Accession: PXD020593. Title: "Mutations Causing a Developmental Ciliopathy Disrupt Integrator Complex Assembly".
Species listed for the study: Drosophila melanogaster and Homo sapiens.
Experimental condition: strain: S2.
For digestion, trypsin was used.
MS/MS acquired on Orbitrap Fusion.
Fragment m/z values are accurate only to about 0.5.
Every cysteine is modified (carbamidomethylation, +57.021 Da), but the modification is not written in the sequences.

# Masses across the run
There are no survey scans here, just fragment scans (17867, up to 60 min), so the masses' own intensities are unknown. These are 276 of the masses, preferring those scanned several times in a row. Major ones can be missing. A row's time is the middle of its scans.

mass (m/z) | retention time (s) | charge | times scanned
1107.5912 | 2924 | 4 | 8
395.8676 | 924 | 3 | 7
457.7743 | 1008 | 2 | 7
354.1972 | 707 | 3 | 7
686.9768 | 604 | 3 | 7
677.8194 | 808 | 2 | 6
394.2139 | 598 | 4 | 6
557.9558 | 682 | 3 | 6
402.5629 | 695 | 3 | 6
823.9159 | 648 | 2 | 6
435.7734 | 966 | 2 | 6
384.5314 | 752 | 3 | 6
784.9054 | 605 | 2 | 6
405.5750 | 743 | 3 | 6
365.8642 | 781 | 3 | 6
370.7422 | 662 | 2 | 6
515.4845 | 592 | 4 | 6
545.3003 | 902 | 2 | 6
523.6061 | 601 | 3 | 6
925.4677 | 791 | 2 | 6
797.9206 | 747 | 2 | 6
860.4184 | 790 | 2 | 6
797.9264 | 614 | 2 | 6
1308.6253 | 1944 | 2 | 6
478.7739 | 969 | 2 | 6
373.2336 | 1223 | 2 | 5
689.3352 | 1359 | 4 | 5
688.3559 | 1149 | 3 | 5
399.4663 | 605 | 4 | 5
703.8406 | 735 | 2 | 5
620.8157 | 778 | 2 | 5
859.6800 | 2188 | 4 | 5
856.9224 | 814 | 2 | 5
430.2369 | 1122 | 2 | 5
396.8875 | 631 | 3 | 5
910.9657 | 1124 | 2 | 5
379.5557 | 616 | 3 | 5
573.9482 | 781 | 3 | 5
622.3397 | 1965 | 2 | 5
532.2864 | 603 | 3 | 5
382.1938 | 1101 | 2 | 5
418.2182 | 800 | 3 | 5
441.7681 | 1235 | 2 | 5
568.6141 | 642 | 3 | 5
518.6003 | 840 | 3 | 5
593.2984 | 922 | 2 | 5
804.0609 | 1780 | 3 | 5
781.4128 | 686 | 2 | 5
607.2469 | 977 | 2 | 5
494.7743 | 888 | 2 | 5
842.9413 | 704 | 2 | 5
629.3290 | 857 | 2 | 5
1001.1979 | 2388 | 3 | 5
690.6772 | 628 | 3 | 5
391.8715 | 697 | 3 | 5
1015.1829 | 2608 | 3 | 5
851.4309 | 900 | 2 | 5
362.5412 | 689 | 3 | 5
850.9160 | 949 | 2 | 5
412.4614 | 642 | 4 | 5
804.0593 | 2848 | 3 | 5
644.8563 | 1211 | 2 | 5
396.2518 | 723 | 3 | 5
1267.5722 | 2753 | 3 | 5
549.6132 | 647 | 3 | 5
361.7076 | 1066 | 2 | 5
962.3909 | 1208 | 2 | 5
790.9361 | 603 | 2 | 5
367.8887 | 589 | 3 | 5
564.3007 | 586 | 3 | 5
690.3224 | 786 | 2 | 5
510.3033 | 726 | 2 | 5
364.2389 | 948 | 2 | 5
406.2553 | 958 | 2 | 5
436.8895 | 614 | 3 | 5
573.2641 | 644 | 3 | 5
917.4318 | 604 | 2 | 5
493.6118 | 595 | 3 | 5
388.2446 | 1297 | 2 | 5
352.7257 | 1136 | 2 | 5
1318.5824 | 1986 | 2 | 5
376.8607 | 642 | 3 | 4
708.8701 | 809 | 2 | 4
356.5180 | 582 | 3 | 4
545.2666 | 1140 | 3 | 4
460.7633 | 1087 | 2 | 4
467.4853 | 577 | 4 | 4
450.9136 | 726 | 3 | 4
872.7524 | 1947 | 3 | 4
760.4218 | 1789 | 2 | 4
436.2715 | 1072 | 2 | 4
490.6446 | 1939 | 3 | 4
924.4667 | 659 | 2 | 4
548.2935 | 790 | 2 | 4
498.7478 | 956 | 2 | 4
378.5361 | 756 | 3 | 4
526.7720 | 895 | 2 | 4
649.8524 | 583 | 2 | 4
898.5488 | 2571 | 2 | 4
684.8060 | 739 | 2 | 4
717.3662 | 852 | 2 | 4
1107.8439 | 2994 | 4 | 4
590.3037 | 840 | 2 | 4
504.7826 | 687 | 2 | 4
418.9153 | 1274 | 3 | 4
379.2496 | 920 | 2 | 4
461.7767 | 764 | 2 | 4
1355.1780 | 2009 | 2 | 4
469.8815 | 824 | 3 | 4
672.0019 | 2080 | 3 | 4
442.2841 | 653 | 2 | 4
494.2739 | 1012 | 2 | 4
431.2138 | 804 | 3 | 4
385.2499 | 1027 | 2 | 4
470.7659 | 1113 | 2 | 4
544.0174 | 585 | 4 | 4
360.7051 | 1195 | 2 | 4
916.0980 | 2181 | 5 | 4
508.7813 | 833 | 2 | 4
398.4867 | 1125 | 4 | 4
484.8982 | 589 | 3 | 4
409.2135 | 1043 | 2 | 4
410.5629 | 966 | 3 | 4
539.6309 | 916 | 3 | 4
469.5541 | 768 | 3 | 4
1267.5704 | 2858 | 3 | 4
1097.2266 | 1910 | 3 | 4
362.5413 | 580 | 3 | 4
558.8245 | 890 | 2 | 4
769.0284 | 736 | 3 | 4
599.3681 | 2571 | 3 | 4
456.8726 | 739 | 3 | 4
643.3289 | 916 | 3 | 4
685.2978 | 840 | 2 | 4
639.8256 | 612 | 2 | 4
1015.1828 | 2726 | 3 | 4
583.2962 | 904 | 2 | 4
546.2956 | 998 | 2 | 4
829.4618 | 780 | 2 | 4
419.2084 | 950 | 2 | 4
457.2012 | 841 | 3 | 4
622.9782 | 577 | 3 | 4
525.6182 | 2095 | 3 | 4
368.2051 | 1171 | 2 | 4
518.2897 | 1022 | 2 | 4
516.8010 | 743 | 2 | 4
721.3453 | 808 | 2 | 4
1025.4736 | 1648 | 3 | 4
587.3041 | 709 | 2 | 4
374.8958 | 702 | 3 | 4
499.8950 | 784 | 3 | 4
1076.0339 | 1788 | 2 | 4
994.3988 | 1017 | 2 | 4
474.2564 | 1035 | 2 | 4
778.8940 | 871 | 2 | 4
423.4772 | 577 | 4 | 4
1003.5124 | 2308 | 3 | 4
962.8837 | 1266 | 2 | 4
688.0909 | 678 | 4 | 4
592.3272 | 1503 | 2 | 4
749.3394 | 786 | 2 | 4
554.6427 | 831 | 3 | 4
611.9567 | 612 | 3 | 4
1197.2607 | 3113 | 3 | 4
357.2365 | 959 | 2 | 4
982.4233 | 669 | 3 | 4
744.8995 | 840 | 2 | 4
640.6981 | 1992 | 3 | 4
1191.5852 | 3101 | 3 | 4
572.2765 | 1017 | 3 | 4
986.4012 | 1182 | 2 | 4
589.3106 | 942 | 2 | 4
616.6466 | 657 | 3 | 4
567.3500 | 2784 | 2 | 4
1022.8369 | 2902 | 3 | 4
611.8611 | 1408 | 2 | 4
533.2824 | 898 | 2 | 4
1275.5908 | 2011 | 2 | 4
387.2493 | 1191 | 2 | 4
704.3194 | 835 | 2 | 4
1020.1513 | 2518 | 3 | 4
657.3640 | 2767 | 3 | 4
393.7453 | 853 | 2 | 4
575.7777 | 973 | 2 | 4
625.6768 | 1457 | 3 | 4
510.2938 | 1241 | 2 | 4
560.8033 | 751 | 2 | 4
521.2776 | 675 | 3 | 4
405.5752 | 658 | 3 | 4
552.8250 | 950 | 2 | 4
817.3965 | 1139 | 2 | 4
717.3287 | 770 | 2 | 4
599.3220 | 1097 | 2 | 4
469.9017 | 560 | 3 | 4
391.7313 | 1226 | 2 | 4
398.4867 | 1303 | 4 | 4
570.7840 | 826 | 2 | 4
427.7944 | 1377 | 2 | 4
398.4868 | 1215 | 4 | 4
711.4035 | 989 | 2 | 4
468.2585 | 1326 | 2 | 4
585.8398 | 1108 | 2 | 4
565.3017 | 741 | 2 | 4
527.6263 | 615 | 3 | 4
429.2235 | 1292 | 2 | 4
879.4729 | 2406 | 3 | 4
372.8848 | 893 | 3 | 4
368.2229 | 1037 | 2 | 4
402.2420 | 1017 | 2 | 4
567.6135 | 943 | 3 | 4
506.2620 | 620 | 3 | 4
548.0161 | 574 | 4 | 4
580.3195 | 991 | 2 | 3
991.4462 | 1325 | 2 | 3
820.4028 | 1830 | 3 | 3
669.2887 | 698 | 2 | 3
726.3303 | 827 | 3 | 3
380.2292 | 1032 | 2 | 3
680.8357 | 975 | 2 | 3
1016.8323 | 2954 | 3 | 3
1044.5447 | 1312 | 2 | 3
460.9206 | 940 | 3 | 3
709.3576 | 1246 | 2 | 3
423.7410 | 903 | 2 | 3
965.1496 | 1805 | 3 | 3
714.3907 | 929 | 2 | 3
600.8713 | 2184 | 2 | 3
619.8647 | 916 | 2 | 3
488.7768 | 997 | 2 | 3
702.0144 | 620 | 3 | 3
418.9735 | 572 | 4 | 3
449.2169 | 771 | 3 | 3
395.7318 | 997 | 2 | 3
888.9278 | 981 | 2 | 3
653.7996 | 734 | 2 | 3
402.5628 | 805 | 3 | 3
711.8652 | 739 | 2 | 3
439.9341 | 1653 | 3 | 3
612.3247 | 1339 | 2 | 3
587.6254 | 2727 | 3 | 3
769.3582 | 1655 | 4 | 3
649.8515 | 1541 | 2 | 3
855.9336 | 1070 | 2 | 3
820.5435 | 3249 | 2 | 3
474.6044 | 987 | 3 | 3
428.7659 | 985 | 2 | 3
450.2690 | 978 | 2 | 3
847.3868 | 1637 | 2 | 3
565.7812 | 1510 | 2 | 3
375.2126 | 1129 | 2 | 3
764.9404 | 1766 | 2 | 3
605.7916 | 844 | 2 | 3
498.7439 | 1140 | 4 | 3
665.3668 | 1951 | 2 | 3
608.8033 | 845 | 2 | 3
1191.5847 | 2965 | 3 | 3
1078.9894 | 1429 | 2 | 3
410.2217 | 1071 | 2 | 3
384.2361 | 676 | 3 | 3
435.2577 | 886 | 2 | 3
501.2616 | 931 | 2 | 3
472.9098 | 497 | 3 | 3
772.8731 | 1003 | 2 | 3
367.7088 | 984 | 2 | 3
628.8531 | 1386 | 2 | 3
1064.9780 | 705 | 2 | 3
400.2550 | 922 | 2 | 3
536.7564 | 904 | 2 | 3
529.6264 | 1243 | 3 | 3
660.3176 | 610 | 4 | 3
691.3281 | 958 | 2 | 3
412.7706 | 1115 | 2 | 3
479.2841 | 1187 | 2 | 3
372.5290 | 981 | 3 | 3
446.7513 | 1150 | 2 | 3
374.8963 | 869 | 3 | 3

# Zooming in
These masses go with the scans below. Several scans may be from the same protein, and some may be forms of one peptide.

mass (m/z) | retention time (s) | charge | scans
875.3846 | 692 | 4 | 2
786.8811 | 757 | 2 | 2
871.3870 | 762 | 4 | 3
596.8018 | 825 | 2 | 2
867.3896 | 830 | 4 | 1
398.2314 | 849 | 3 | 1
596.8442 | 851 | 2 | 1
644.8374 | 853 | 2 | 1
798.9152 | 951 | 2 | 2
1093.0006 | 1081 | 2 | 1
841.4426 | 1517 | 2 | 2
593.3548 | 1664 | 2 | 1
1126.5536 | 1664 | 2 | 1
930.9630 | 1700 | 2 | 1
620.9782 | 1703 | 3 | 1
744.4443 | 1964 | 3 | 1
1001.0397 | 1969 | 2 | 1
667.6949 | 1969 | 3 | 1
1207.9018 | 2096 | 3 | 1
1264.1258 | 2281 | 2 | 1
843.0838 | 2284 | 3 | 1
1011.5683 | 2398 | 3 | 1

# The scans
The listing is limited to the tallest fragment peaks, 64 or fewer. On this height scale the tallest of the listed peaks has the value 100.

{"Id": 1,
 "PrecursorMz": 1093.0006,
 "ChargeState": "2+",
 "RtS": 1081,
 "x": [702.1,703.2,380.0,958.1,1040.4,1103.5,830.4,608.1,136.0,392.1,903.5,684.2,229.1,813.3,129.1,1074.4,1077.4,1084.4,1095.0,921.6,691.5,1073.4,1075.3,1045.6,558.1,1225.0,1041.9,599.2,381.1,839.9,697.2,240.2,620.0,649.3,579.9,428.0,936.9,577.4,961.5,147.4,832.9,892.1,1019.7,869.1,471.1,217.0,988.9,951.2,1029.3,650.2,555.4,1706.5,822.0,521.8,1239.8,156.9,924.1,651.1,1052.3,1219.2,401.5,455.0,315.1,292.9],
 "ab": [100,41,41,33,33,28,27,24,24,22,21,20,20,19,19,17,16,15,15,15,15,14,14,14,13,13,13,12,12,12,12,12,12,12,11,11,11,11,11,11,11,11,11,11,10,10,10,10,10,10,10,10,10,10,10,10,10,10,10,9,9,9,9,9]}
Best hit: SEYVEVDEFEKQPNSEQK
How sure: 0.99
Protein: RNA helicase (l(2)37Cb, Q9VIZ3)
Peaks accounted for:
* 129.1 = y_1-H2O+
* 136.0 = immonium Y
* 217.0 = b_2+
* 380.0 = b_3+
* 381.1 = b_3+ iso1
* 608.1 = b_5+
* 684.2 = y_6-H2O+
* 702.1 = y_6+
* 703.2 = y_6+ iso1
* 813.3 = y_7-NH3+
* 822.0 = b_7+
* 830.4 = y_7+
* 903.5 = y_15++
* 951.2 = b_8+
* 958.1 = y_8+
* 1040.4 = y_17-H2O++
* 1706.5 = y_14+

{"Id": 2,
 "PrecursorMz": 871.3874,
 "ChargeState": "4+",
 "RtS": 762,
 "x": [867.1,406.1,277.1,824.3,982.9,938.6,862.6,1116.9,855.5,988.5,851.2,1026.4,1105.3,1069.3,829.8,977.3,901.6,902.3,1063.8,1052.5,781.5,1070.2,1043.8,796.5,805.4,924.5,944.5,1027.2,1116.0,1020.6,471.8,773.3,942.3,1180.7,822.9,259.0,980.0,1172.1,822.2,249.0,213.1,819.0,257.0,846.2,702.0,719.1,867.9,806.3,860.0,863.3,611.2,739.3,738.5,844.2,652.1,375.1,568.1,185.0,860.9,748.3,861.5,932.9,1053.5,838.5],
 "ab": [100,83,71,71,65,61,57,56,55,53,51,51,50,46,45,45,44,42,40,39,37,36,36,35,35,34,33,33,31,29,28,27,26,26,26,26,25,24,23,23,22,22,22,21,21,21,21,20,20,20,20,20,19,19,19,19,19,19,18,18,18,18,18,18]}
Best hit: M(ox)EEMDQSQQQQQQQQHQQQQHGEIMLSR
How sure: 0.99
Protein: Box A-binding factor (srp, P52172)
Peaks accounted for:
* 249.0 = a_2+
* 259.0 = b_2-H2O+
* 277.1 = b_2+
* 375.1 = y_3+
* 406.1 = b_3+
* 471.8 = y_8++
* 652.1 = b_5+
* 702.0 = y_17+++
* 748.3 = y_6+
* 796.5 = y_13++
* 805.4 = y_7+
* 806.3 = y_7+ iso1
* 924.5 = y_15++
* 942.3 = y_8+
* 944.5 = y_23+++
* 977.3 = b_8-H2O+
* 982.9 = y_24+++
* 988.5 = y_16++
* 1026.4 = y_25+++
* 1052.5 = y_17++
* 1105.3 = b_9-H2O+
* 1116.9 = y_18++
* 1180.7 = y_19++

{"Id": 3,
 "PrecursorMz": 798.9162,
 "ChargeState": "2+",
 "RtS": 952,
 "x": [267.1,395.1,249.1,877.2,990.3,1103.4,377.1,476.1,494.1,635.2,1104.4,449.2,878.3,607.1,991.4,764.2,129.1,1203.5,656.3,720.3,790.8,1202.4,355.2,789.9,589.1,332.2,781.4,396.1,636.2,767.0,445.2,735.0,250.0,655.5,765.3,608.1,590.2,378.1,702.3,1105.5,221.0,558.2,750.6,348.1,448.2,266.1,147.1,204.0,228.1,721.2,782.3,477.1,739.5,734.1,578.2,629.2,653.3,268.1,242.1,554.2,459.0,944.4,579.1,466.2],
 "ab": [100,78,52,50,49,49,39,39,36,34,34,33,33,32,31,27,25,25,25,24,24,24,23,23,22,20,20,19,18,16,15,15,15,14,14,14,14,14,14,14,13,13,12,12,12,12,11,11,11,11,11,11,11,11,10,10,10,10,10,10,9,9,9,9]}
Best hit: EHQVLIIEGETGSGK
How sure: 0.99
Protein: RNA helicase (l(2)37Cb, Q9VIZ3)
Peaks accounted for:
* 147.1 = y_1+
* 204.0 = y_2+
* 249.1 = b_2-H2O+
* 267.1 = b_2+
* 348.1 = y_4+
* 377.1 = b_3-H2O+
* 395.1 = b_3+
* 396.1 = b_3+ iso1
* 449.2 = y_5+
* 466.2 = a_4+
* 476.1 = b_4-H2O+
* 494.1 = b_4+
* 578.2 = y_6+
* 589.1 = b_5-H2O+
* 607.1 = b_5+
* 608.1 = b_5+ iso1
* 635.2 = y_7+
* 636.2 = y_7+ iso1
* 702.3 = b_6-H2O+
* 720.3 = b_6+
* 721.2 = b_6+ iso1
* 764.2 = y_8+
* 765.3 = y_8+ iso1
* 789.9 = parent-H2O++
* 877.2 = y_9+
* 878.3 = y_9+ iso1
* 944.4 = b_8-H2O+
* 990.3 = y_10+
* 991.4 = y_10+ iso1
* 1103.4 = y_11+
* 1104.4 = y_11+ iso1
* 1202.4 = y_12+

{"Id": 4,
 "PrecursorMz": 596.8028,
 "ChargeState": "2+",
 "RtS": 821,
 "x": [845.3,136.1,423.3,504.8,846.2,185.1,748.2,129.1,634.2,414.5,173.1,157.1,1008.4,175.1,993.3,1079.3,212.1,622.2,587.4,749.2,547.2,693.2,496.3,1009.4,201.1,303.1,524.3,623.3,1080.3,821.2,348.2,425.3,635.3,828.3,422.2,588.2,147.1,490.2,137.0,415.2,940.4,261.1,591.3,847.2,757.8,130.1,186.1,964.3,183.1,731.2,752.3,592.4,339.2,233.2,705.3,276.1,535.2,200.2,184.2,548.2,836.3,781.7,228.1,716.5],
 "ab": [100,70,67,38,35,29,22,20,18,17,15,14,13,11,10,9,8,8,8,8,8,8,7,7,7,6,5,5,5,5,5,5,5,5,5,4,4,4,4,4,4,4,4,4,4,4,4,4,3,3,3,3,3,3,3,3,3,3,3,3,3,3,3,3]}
Best hit: IAYPNSGSVER
How sure: 0.99
Protein: Box A-binding factor (srp, P52172)
Peaks accounted for:
* 136.1 = immonium Y
* 157.1 = a_2+ or y_1-H2O+
* 175.1 = y_1+
* 185.1 = b_2+
* 348.2 = b_3+
* 423.3 = y_8++
* 490.2 = y_4+
* 504.8 = y_9++
* 547.2 = y_5+
* 548.2 = y_5+ iso1
* 634.2 = y_6+
* 635.3 = y_6+ iso1
* 731.2 = y_7-NH3+
* 748.2 = y_7+
* 749.2 = y_7+ iso1
* 828.3 = y_8-NH3+
* 845.3 = y_8+
* 846.2 = y_8+ iso1
* 1008.4 = y_9+
* 1009.4 = y_9+ iso1
* 1079.3 = y_10+
* 1080.3 = y_10+ iso1

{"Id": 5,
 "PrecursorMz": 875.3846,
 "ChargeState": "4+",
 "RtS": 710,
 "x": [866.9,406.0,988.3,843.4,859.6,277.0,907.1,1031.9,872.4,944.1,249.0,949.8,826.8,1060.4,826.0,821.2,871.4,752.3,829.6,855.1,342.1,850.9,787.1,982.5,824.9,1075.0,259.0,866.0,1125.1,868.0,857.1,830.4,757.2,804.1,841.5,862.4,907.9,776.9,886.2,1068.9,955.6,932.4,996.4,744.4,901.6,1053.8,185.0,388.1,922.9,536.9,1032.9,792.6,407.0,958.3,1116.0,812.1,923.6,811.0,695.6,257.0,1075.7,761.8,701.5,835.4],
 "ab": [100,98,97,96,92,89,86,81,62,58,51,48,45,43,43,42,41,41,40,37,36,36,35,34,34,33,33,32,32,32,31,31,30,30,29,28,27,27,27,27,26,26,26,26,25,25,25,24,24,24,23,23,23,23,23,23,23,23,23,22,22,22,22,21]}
Relative to scan 2, this peptide measures about 15.99 Da heavier. Shared peaks include that scan's b_2+ and b_3+. Shifted by that mass, divided by the ion's charge: that scan's y_7+ to 821.2, y_8+ to 958.3, y_15++ to 932.4, y_16++ to 996.4, y_17++ to 1060.4.
Best hit: M(ox)EEMDQSQQQQQQQQHQQQQHGEIM(ox)LSR
How sure: 0.99
Protein: Box A-binding factor (srp, P52172)
Peaks accounted for:
* 249.0 = a_2+
* 277.0 = b_2+
* 388.1 = b_3-H2O+
* 406.0 = b_3+
* 407.0 = b_3+ iso1
* 536.9 = b_4+
* 792.6 = y_19+++
* 821.2 = y_7+
* 835.4 = y_20+++
* 907.1 = y_22+++
* 932.4 = y_15++
* 949.8 = y_23+++
* 955.6 = b_23+++
* 958.3 = y_8+
* 988.3 = y_24+++
* 996.4 = y_16++
* 1031.9 = y_25+++
* 1060.4 = y_17++
* 1075.0 = y_26+++

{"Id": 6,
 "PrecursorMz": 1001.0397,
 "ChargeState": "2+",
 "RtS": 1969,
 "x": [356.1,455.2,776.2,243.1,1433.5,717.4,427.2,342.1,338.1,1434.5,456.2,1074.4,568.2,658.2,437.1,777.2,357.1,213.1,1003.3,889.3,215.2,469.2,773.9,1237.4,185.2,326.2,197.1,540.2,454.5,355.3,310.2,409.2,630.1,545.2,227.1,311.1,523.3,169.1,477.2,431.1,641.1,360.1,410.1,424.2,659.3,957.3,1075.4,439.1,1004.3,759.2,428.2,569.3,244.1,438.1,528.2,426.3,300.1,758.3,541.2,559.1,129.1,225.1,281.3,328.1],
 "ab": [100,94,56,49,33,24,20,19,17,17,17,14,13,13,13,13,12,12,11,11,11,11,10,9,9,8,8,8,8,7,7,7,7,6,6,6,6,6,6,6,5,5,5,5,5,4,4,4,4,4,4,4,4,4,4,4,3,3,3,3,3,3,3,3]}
Best hit: ELIVIPVYANLPSDMQAK
How sure: 0.99
Protein: RNA helicase (l(2)37Cb, Q9VIZ3)
Peaks accounted for:
* 129.1 = y_1-H2O+
* 225.1 = b_2-H2O+
* 243.1 = b_2+
* 338.1 = b_3-H2O+
* 356.1 = b_3+
* 357.1 = b_3+ iso1
* 427.2 = a_4+
* 437.1 = b_4-H2O+
* 438.1 = b_4-H2O+ iso1
* 455.2 = b_4+
* 456.2 = b_4+ iso1
* 477.2 = y_4+
* 540.2 = a_5+
* 568.2 = b_5+
* 569.3 = b_5+ iso1
* 717.4 = y_13++
* 758.3 = y_7-H2O+
* 759.2 = y_7-NH3+
* 773.9 = y_14++
* 776.2 = y_7+
* 777.2 = y_7+ iso1
* 889.3 = y_8+
* 1003.3 = y_9+
* 1004.3 = y_9+ iso1
* 1074.4 = y_10+
* 1075.4 = y_10+ iso1
* 1237.4 = y_11+
* 1433.5 = y_13+
* 1434.5 = y_13+ iso1

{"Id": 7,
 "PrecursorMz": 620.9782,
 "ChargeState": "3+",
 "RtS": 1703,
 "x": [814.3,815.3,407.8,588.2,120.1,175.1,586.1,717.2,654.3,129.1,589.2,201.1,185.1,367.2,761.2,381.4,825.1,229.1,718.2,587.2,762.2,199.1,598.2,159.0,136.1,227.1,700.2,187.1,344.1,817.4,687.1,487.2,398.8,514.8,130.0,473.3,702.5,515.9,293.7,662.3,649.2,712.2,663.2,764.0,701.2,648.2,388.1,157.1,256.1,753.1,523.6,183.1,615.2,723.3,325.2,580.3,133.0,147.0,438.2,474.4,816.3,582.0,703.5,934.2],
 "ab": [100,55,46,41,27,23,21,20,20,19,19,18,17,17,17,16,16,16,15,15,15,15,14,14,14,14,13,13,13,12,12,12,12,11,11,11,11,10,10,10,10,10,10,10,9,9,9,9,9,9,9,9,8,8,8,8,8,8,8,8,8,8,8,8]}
Best hit: VEIDMVSCLPETVNVR
How sure: 0.99
Protein: RNA helicase (l(2)37Cb, Q9VIZ3)
Peaks accounted for:
* 175.1 = y_1+
* 201.1 = a_2+
* 229.1 = b_2+
* 256.1 = y_2-H2O+
* 388.1 = y_3+
* 407.8 = y_7++
* 487.2 = y_4+
* 588.2 = y_5+ or b_5+
* 615.2 = parent-H2O+++
* 687.1 = b_6+
* 700.2 = y_6-NH3+
* 717.2 = y_6+
* 814.3 = y_7+
* 815.3 = y_7+ iso1
* 934.2 = b_8+

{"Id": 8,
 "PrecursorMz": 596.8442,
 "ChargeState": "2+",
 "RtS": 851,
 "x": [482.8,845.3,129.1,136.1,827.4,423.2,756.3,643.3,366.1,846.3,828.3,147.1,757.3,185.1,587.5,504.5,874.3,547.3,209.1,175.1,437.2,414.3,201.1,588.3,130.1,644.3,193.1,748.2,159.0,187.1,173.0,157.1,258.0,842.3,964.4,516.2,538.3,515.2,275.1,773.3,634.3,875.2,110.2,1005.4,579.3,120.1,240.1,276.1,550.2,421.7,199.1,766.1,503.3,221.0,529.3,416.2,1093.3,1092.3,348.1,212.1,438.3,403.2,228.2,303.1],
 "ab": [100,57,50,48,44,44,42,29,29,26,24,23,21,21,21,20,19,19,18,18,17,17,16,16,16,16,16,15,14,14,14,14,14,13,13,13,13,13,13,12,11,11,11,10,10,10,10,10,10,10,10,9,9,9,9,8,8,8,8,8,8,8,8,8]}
Best hit: VEHAIQVQLR
How sure: 0.99
Protein: Suppressor of variegation 2-10, isoform I (Su(var)2-10, A1Z7P5)
Peaks accounted for:
* 157.1 = y_1-H2O+
* 175.1 = y_1+
* 201.1 = a_2+
* 348.1 = b_3-H2O+
* 366.1 = b_3+
* 414.3 = y_7++
* 416.2 = y_3+
* 437.2 = b_4+
* 482.8 = y_8++
* 515.2 = y_4+
* 547.3 = y_9++
* 550.2 = b_5+
* 643.3 = y_5+
* 644.3 = y_5+ iso1
* 756.3 = y_6+
* 757.3 = y_6+ iso1
* 827.4 = y_7+
* 828.3 = y_7+ iso1
* 964.4 = y_8+

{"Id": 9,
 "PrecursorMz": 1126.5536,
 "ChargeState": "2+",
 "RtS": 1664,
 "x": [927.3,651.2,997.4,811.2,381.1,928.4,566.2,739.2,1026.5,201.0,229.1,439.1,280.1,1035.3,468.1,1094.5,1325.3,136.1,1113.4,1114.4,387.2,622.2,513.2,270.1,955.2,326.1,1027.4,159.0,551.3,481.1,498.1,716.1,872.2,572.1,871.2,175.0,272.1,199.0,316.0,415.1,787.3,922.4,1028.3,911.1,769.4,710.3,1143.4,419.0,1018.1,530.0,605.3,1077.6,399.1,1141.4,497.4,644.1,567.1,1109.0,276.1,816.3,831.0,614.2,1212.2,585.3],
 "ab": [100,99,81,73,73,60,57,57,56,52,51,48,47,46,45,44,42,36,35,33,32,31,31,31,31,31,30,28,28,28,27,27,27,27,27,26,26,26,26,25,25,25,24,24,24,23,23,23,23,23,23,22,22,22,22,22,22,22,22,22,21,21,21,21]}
Best hit: LSPTVTNTITVQWCPDYTR
How sure: 0.99
Protein: Suppressor of variegation 2-10, isoform I (Su(var)2-10, A1Z7P5)
Peaks accounted for:
* 136.1 = immonium Y
* 159.0 = immonium W
* 175.0 = y_1+
* 201.0 = b_2+
* 270.1 = a_3+
* 276.1 = y_2+
* 280.1 = b_3-H2O+
* 381.1 = b_4-H2O+
* 399.1 = b_4+
* 439.1 = y_3+
* 498.1 = b_5+
* 651.2 = y_5+
* 811.2 = y_6+
* 927.3 = b_9+ or y_15++
* 997.4 = y_7+
* 1026.5 = y_17++
* 1325.3 = y_10+

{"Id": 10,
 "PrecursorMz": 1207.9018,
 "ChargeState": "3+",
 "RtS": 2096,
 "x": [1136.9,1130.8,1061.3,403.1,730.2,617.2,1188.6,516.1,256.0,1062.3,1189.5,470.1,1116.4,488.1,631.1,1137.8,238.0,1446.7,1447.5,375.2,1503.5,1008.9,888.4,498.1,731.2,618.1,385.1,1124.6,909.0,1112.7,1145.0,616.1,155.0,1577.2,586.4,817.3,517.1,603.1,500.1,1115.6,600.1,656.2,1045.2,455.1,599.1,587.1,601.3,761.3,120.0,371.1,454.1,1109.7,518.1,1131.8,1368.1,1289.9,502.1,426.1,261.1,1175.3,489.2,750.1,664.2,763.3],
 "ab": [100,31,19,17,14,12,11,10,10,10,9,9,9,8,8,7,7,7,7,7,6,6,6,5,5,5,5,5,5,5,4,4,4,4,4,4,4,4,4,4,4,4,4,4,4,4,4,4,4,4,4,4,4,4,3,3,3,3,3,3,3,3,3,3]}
Best hit: VDPGTFLSASASLSAMAAESGGDFYKPNSFNVGGGGR
How sure: 0.90
Protein: Box A-binding factor (srp, P52172)
Peaks accounted for:
* 120.0 = immonium F
* 385.1 = y_5-H2O+
* 403.1 = y_5+
* 470.1 = b_5+
* 488.1 = b_10++
* 502.1 = y_6+
* 616.1 = y_7+
* 617.2 = b_6+
* 618.1 = b_6+ iso1
* 730.2 = b_7+
* 731.2 = b_7+ iso1
* 763.3 = y_8+
* 817.3 = b_8+
* 888.4 = b_9+
* 1061.3 = y_11+
* 1062.3 = y_11+ iso1
* 1136.9 = y_35+++
* 1145.0 = y_23++
* 1188.6 = y_24++
* 1189.5 = y_12+
* 1446.7 = y_30++

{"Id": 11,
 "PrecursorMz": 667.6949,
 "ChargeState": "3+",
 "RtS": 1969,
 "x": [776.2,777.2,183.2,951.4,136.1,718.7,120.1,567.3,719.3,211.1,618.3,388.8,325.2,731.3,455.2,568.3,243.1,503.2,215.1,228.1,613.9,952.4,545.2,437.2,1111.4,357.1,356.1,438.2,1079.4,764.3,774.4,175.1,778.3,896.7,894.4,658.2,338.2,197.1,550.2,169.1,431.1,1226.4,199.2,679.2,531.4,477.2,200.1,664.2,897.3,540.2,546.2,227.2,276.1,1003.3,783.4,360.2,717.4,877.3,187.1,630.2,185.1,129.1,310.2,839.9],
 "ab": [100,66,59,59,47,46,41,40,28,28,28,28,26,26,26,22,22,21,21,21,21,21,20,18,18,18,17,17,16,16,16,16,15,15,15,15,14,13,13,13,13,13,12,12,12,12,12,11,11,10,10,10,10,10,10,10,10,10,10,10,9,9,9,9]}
The same neutral mass as scan 6, in a different charge state and at about the same time. Shared peaks include that scan's b_2+, b_3+, b_4+, y_4+, y_7+, y_9+ and y_13++.
Best hit: ELIVIPVYANLPSDMQAK
How sure: 0.99
Protein: RNA helicase (l(2)37Cb, Q9VIZ3)
Peaks accounted for:
* 129.1 = y_1-H2O+
* 136.1 = immonium Y
* 215.1 = a_2+
* 243.1 = b_2+
* 338.2 = b_3-H2O+
* 356.1 = b_3+
* 388.8 = y_7++
* 437.2 = b_4-H2O+
* 455.2 = b_4+
* 477.2 = y_4+
* 679.2 = y_6+
* 717.4 = y_13++
* 764.3 = b_7+
* 776.2 = y_7+
* 1003.3 = y_9+

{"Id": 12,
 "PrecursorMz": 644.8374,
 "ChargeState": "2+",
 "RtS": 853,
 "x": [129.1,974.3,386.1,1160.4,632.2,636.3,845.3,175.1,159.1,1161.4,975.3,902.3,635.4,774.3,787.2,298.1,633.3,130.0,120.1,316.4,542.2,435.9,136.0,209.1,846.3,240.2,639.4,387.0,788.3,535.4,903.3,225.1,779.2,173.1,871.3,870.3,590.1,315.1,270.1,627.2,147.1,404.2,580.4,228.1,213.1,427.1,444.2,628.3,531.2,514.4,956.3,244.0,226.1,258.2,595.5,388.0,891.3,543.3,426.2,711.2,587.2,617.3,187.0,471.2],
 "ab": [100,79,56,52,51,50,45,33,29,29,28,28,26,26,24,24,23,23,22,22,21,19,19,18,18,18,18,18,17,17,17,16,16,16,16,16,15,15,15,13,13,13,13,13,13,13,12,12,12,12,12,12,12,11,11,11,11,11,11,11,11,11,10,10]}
Best hit: KWEAEQLASAR
How sure: 0.95
Protein: RNA helicase (l(2)37Cb, Q9VIZ3)
Peaks accounted for:
* 159.1 = immonium W
* 175.1 = y_1+
* 228.1 = y_2-H2O+
* 298.1 = b_2-NH3+
* 315.1 = b_2+
* 386.1 = y_4-H2O+
* 387.0 = y_4-H2O+ iso1
* 404.2 = y_4+
* 426.2 = b_3-H2O+
* 427.1 = b_3-NH3+
* 444.2 = b_3+
* 627.2 = b_5-NH3+ or y_6-H2O+
* 774.3 = y_7+
* 845.3 = y_8+
* 846.3 = y_8+ iso1
* 956.3 = b_8+
* 974.3 = y_9+
* 975.3 = y_9+ iso1
* 1160.4 = y_10+
* 1161.4 = y_10+ iso1

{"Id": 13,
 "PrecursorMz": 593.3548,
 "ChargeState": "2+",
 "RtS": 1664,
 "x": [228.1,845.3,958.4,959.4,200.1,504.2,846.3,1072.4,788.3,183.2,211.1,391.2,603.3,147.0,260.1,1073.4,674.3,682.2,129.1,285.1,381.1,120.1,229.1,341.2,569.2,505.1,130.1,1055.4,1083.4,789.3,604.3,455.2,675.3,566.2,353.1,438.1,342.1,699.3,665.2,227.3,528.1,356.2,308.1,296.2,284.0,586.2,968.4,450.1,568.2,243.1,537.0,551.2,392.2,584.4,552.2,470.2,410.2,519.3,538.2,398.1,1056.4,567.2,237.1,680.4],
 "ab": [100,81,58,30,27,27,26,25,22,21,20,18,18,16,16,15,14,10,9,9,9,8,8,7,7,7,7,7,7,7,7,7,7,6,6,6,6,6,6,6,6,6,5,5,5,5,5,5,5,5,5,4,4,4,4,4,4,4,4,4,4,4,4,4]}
Best hit: INLGNAVLMLK
How sure: 0.99
Protein: RNA helicase (l(2)37Cb, Q9VIZ3)
Peaks accounted for:
* 147.0 = y_1+
* 200.1 = a_2+
* 211.1 = b_2-NH3+
* 228.1 = b_2+
* 243.1 = y_2-NH3+
* 260.1 = y_2+
* 341.2 = b_3+
* 381.1 = b_4-NH3+
* 391.2 = y_3+
* 392.2 = y_3+ iso1
* 398.1 = b_4+
* 504.2 = y_4+
* 505.1 = y_4+ iso1
* 566.2 = b_6-NH3+
* 584.4 = parent-H2O++
* 586.2 = y_5-NH3+
* 603.3 = y_5+
* 604.3 = y_5+ iso1
* 665.2 = b_7-NH3+
* 674.3 = y_6+
* 675.3 = y_6+ iso1
* 682.2 = b_7+
* 788.3 = y_7+
* 789.3 = y_7+ iso1
* 845.3 = y_8+
* 846.3 = y_8+ iso1
* 958.4 = y_9+
* 959.4 = y_9+ iso1
* 1055.4 = y_10-NH3+
* 1056.4 = y_10-NH3+ iso1
* 1072.4 = y_10+
* 1073.4 = y_10+ iso1

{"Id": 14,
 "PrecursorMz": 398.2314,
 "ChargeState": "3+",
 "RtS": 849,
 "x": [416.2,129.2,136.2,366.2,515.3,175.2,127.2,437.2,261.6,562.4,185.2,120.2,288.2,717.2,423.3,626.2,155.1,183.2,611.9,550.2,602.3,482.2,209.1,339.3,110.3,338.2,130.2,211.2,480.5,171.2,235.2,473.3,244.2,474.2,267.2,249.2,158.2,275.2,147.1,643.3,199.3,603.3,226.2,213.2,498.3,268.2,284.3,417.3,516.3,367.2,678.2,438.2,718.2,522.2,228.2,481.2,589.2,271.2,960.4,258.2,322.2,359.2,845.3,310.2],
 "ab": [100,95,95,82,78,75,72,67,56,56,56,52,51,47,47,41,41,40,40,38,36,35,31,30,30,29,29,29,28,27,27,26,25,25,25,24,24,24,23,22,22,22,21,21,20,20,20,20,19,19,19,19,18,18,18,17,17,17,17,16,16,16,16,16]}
The same neutral mass as scan 8, at another charge and at about the same time. Recurring here: scan 8's b_3+, b_4+, b_5+, y_1+, y_3+, y_4+ and y_5+.
Best hit: VEHAIQVQLR
How sure: 0.99
Protein: Suppressor of variegation 2-10, isoform I (Su(var)2-10, A1Z7P5)
Peaks accounted for:
* 110.3 = immonium H
* 158.2 = y_1-NH3+
* 175.2 = y_1+
* 258.2 = y_4++
* 271.2 = y_2-NH3+
* 288.2 = y_2+
* 322.2 = y_5++ or y_8+++
* 338.2 = a_3+
* 366.2 = b_3+
* 367.2 = b_3+ iso1
* 416.2 = y_3+
* 417.3 = y_3+ iso1
* 437.2 = b_4+
* 438.2 = b_4+ iso1
* 498.3 = y_4-NH3+
* 515.3 = y_4+
* 516.3 = y_4+ iso1
* 550.2 = b_5+
* 643.3 = y_5+
* 678.2 = b_6+

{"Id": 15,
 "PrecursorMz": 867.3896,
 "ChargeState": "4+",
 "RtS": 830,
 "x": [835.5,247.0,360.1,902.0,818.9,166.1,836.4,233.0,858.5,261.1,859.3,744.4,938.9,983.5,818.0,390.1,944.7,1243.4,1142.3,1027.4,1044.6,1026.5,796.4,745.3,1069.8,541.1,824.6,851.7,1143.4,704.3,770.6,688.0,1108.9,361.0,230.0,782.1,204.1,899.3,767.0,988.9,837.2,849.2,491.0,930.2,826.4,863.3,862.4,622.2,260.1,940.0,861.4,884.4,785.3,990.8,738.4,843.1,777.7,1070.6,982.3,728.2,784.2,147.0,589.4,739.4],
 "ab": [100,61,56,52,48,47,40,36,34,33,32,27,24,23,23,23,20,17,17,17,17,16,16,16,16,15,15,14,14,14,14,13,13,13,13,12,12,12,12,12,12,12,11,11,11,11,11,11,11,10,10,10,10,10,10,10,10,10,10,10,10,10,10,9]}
Compared with scan 2, the neutral mass is about 15.99 Da lighter. The peaks in common include that scan's y_13++ and y_16++. Moved by the same mass: that scan's b_2+ to 261.1, b_3+ to 390.1.
Best hit: MEEMDQSQQQQQQQQHQQQQHGEIMLSR
How sure: 0.90
Protein: Box A-binding factor (srp, P52172)
Peaks accounted for:
* 233.0 = a_2+
* 261.1 = b_2+
* 390.1 = b_3+
* 796.4 = y_13++
* 902.0 = y_22+++
* 988.9 = y_16++

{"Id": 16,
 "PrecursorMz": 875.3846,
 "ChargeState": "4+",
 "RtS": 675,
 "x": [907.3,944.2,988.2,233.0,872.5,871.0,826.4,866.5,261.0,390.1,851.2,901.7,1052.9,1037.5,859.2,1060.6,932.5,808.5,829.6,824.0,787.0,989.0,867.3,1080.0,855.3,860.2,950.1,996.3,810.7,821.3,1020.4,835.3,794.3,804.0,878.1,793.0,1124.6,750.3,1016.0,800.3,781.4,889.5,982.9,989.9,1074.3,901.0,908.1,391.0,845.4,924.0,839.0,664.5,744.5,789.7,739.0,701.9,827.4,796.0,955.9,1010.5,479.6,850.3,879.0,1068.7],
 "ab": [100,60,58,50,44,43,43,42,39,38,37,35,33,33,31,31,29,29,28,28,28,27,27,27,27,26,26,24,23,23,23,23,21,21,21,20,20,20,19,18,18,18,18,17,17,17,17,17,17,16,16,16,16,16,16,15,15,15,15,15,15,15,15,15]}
Same precursor as scan 5. A modification may sit on another residue here, which would move the fragments between the two sites. Shared peaks include that scan's y_7+, y_15++, y_17++, y_19+++ and y_22+++.
Best hit: MEEM(ox)DQSQQQQQQQQHQQQQHGEIM(ox)LSR
How sure: 0.99
Protein: Box A-binding factor (srp, P52172)
Peaks accounted for:
* 233.0 = a_2+
* 261.0 = b_2+
* 390.1 = b_3+
* 479.6 = y_8++
* 750.3 = y_18+++
* 793.0 = y_19+++
* 821.3 = y_7+
* 871.0 = parent-H2O++++
* 907.3 = y_22+++
* 932.5 = y_15++
* 1037.5 = y_25+++
* 1060.6 = y_17++
* 1124.6 = y_18++

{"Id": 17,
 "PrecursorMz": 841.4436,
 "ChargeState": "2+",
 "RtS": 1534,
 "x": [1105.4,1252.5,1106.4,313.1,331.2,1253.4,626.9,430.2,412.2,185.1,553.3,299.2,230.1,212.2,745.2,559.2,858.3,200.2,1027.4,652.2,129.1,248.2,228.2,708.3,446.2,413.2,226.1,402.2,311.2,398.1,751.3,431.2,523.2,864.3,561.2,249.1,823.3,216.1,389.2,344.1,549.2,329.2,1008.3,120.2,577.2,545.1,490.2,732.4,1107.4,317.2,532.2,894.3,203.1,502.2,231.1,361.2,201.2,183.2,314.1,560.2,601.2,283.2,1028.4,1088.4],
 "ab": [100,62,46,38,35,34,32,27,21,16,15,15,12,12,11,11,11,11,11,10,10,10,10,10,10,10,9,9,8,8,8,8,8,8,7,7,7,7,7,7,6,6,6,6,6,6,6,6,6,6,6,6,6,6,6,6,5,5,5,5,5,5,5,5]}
Best hit: TTQVPQYLVEAGFTK
How sure: 0.99
Protein: RNA helicase (l(2)37Cb, Q9VIZ3)
Peaks accounted for:
* 120.2 = immonium F
* 129.1 = y_1-H2O+
* 185.1 = b_2-H2O+
* 203.1 = b_2+
* 230.1 = y_2-H2O+
* 248.2 = y_2+
* 313.1 = b_3-H2O+
* 331.2 = b_3+
* 402.2 = a_4+
* 412.2 = b_4-H2O+
* 430.2 = b_4+
* 431.2 = b_4+ iso1
* 523.2 = y_5+
* 626.9 = y_11++
* 652.2 = y_6+
* 751.3 = y_7+
* 864.3 = y_8+
* 1027.4 = y_9+
* 1028.4 = y_9+ iso1
* 1252.5 = y_11+
* 1253.4 = y_11+ iso1

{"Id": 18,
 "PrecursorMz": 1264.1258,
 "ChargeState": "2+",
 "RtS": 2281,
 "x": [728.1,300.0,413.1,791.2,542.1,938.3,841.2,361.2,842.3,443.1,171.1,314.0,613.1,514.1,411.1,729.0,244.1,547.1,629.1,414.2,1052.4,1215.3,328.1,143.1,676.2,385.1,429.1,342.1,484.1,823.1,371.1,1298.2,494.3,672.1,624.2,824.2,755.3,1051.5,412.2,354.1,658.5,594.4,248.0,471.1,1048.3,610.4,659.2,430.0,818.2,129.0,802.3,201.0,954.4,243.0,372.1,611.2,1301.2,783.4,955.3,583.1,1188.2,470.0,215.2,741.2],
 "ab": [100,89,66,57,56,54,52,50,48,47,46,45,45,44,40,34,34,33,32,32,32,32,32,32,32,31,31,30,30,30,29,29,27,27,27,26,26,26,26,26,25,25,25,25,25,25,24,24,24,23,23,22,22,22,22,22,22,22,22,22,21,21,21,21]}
Best hit: VAELEADILDDEYLFDESVLTK
How sure: 0.99
Protein: RNA helicase (l(2)37Cb, Q9VIZ3)
Peaks accounted for:
* 129.0 = y_1-H2O+
* 248.0 = y_2+
* 300.0 = b_3+
* 361.2 = y_3+
* 413.1 = b_4+
* 514.1 = a_5+
* 542.1 = b_5+
* 547.1 = y_5+
* 613.1 = b_6+
* 659.2 = y_6-NH3+
* 676.2 = y_6+
* 728.1 = b_7+
* 729.0 = b_7+ iso1
* 791.2 = y_7+
* 823.1 = b_8-H2O+
* 841.2 = b_8+
* 938.3 = y_8+
* 954.4 = b_9+
* 1051.5 = y_9+

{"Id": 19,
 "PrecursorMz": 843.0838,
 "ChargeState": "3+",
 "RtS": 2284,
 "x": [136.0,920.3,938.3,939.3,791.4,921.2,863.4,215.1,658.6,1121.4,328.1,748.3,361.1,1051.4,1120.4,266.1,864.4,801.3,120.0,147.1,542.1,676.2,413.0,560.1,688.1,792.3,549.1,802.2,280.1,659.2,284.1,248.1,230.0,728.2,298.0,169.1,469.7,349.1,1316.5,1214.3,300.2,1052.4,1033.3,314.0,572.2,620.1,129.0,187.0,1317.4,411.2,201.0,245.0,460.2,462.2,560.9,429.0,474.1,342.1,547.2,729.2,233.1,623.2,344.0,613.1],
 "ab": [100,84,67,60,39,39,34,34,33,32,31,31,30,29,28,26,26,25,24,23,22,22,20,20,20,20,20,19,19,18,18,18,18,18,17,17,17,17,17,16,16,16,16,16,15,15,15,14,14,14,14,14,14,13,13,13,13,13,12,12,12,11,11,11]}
The same neutral mass as scan 18, in a different charge state and at about the same time. Recurring here: scan 18's b_7+, y_2+, y_3+, y_5+, y_6+, y_7+, y_8+ and y_9+.
Best hit: VAELEADILDDEYLFDESVLTK
How sure: 0.99
Protein: RNA helicase (l(2)37Cb, Q9VIZ3)
Peaks accounted for:
* 120.0 = immonium F
* 129.0 = y_1-H2O+
* 136.0 = immonium Y
* 147.1 = y_1+
* 230.0 = y_2-H2O+
* 248.1 = y_2+
* 361.1 = y_3+
* 413.0 = b_4+
* 460.2 = y_4+
* 469.7 = y_8++
* 542.1 = b_5+
* 547.2 = y_5+
* 613.1 = b_6+
* 659.2 = y_6-NH3+
* 676.2 = y_6+
* 728.2 = b_7+
* 791.4 = y_7+
* 792.3 = y_7+ iso1
* 920.3 = y_8-H2O+
* 921.2 = y_8-H2O+ iso1
* 938.3 = y_8+
* 1051.4 = y_9+
* 1052.4 = y_9+ iso1
* 1214.3 = y_21++ or y_10+

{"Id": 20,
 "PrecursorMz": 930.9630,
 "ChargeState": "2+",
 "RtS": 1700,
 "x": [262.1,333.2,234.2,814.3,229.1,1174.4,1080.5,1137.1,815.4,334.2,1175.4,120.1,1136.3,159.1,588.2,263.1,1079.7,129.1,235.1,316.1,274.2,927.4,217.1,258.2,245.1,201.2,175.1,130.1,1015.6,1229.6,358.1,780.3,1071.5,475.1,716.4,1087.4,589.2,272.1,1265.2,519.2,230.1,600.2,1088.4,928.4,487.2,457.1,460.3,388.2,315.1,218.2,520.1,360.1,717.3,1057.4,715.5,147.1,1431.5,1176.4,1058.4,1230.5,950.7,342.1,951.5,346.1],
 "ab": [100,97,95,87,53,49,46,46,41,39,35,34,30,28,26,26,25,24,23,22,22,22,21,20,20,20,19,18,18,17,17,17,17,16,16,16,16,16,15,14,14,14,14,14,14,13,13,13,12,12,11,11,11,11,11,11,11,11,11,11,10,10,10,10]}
Same neutral mass as scan 7, at another charge and at about the same time. Recurring here: scan 7's b_2+, y_1+, y_3+, y_4+ and y_7+.
Best hit: VEIDMVSCLPETVNVR
How sure: 0.99
Protein: RNA helicase (l(2)37Cb, Q9VIZ3)
Peaks accounted for:
* 175.1 = y_1+
* 201.2 = a_2+
* 229.1 = b_2+
* 274.2 = y_2+
* 342.1 = b_3+
* 388.2 = y_3+
* 457.1 = b_4+
* 487.2 = y_4+
* 588.2 = b_5+ or y_5+
* 814.3 = y_7+
* 815.4 = y_7+ iso1
* 927.4 = y_8+
* 928.4 = y_8+ iso1
* 1087.4 = y_9+
* 1174.4 = y_10+
* 1175.4 = y_10+ iso1

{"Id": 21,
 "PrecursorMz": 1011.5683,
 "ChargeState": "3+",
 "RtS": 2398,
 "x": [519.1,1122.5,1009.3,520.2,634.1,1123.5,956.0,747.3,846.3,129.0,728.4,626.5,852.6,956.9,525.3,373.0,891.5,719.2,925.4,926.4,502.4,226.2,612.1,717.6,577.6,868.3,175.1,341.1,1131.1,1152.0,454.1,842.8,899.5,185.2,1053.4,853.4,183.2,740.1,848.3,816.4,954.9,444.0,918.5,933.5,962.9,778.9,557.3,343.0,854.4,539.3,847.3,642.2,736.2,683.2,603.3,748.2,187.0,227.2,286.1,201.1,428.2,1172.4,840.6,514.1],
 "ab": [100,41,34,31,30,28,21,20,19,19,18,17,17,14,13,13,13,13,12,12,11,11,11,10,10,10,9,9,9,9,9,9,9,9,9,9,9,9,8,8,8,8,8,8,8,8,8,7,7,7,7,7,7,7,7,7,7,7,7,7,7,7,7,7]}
Best hit: KVILATNIAETSLTIDNIIYVIDPGFAK
How sure: 0.99
Protein: RNA helicase (l(2)37Cb, Q9VIZ3)
Peaks accounted for:
* 129.0 = y_1-H2O+
* 183.2 = y_3++
* 201.1 = y_2-NH3+
* 341.1 = b_3+
* 519.1 = y_5+
* 520.2 = y_5+ iso1
* 525.3 = b_5+
* 634.1 = y_6+
* 728.4 = b_14++
* 747.3 = y_7+
* 748.2 = y_7+ iso1
* 842.8 = b_16++
* 846.3 = y_8+
* 847.3 = y_8+ iso1
* 899.5 = b_17++
* 956.0 = b_18++
* 1009.3 = y_9+
* 1053.4 = b_10+
* 1122.5 = y_10+
* 1123.5 = y_10+ iso1

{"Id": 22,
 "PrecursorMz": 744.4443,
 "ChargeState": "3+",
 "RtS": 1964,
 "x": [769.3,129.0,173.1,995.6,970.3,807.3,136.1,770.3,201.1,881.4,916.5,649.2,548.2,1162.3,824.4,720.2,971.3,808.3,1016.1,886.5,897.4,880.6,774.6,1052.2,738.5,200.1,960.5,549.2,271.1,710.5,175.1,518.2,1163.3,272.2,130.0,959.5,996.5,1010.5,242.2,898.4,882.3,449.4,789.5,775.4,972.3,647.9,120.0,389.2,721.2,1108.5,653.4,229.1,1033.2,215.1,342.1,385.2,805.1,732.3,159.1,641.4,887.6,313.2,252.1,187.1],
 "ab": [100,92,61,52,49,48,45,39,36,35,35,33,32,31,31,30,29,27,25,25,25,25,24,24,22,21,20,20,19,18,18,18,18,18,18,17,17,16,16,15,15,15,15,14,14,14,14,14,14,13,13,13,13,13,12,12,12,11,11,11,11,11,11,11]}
Best hit: KLAFYDVLGTLIKPSTLVPR
How sure: 0.99
Protein: Suppressor of variegation 2-10, isoform I (Su(var)2-10, A1Z7P5)
Peaks accounted for:
* 120.0 = immonium F
* 136.1 = immonium Y
* 175.1 = y_1+
* 242.2 = b_2+
* 313.2 = b_3+
* 385.2 = y_7++
* 449.4 = y_8++
* 641.4 = y_12++
* 720.2 = b_6-H2O+
* 721.2 = b_6-H2O+ iso1
* 732.3 = b_13++
* 769.3 = y_7+
* 770.3 = y_7+ iso1
* 805.1 = y_15++
* 824.4 = b_15++
* 886.5 = y_16++
* 897.4 = y_8+
* 898.4 = y_8+ iso1
* 960.5 = y_17++
* 995.6 = y_18++
* 1010.5 = y_9+
* 1052.2 = y_19++
* 1108.5 = b_10+

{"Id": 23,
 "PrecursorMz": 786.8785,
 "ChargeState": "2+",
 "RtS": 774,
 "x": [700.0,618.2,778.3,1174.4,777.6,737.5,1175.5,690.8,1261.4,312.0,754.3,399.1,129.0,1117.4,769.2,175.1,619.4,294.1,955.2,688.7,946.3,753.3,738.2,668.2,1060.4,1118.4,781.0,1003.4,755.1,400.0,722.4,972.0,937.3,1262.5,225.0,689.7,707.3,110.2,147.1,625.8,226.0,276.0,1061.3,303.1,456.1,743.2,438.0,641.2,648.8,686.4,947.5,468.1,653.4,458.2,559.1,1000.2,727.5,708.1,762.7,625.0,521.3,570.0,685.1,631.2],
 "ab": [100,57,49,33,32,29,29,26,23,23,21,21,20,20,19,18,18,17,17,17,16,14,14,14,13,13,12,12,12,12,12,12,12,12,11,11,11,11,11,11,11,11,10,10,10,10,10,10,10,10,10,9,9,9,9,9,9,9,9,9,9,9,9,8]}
Best hit: SSHSGGGGGGTLPAFQR
How sure: 0.99
Protein: Box A-binding factor (srp, P52172)
Peaks accounted for:
* 175.1 = y_1+ or b_2+
* 303.1 = y_2+
* 312.0 = b_3+
* 399.1 = b_4+
* 438.0 = b_5-H2O+
* 456.1 = b_5+
* 521.3 = y_4+
* 570.0 = b_7+
* 618.2 = y_5+
* 619.4 = y_5+ iso1
* 631.2 = y_14++
* 700.0 = y_15++ or b_16++
* 743.2 = y_16++
* 777.6 = parent-H2O++
* 937.3 = b_12-H2O+
* 946.3 = y_9+
* 947.5 = y_9+ iso1
* 955.2 = b_12+
* 1003.4 = y_10+
* 1060.4 = y_11+
* 1061.3 = y_11+ iso1
* 1117.4 = y_12+
* 1118.4 = y_12+ iso1
* 1174.4 = y_13+
* 1175.5 = y_13+ iso1
* 1261.4 = y_14+
* 1262.5 = y_14+ iso1

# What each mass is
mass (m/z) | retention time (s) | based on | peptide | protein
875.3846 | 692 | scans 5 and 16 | MEEM(ox)DQSQQQQQQQQHQQQQHGEIM(ox)LSR | srp
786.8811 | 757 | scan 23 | SSHSGGGGGGTLPAFQR | srp
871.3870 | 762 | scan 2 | M(ox)EEMDQSQQQQQQQQHQQQQHGEIMLSR | srp
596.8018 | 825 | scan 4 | IAYPNSGSVER | srp
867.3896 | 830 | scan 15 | MEEMDQSQQQQQQQQHQQQQHGEIMLSR | srp
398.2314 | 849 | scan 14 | VEHAIQVQLR | Su(var)2-10
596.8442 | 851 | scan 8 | VEHAIQVQLR | Su(var)2-10
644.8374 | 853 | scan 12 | KWEAEQLASAR | l(2)37Cb
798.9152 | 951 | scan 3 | EHQVLIIEGETGSGK | l(2)37Cb
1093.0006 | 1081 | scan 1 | SEYVEVDEFEKQPNSEQK | l(2)37Cb
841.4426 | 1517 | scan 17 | TTQVPQYLVEAGFTK | l(2)37Cb
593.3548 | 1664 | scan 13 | INLGNAVLMLK | l(2)37Cb
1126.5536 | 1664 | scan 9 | LSPTVTNTITVQWCPDYTR | Su(var)2-10
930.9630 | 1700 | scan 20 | VEIDMVSCLPETVNVR | l(2)37Cb
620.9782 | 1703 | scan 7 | VEIDMVSCLPETVNVR | l(2)37Cb
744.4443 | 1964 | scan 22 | KLAFYDVLGTLIKPSTLVPR | Su(var)2-10
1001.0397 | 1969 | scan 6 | ELIVIPVYANLPSDMQAK | l(2)37Cb
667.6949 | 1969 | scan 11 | ELIVIPVYANLPSDMQAK | l(2)37Cb
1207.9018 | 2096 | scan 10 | VDPGTFLSASASLSAMAAESGGDFYKPNSFNVGGGGR | srp
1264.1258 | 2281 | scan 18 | VAELEADILDDEYLFDESVLTK | l(2)37Cb
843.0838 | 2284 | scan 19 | VAELEADILDDEYLFDESVLTK | l(2)37Cb
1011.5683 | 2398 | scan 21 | KVILATNIAETSLTIDNIIYVIDPGFAK | l(2)37Cb

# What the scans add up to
- Scans 1, 3, 6, 7, 11, 12, 13, 17, 18, 19, 20 and 21: 9 peptides of RNA helicase (l(2)37Cb, Q9VIZ3). These scans cover residues 99-120, 163-191, 267-296, 494-511, 522-549, 611-621 and 778-793 of its 894 residues.
- Scans 2, 4, 5, 10, 15, 16 and 23: 4 peptides of Box A-binding factor (srp, P52172). These scans cover residues 612-639, 706-742 and 1180-1207 of its 1264 residues.
- Scans 8, 9, 14 and 22: 3 peptides of Suppressor of variegation 2-10, isoform I (Su(var)2-10, A1Z7P5). These scans cover residues 176-195, 229-238 and 295-313 of its 640 residues.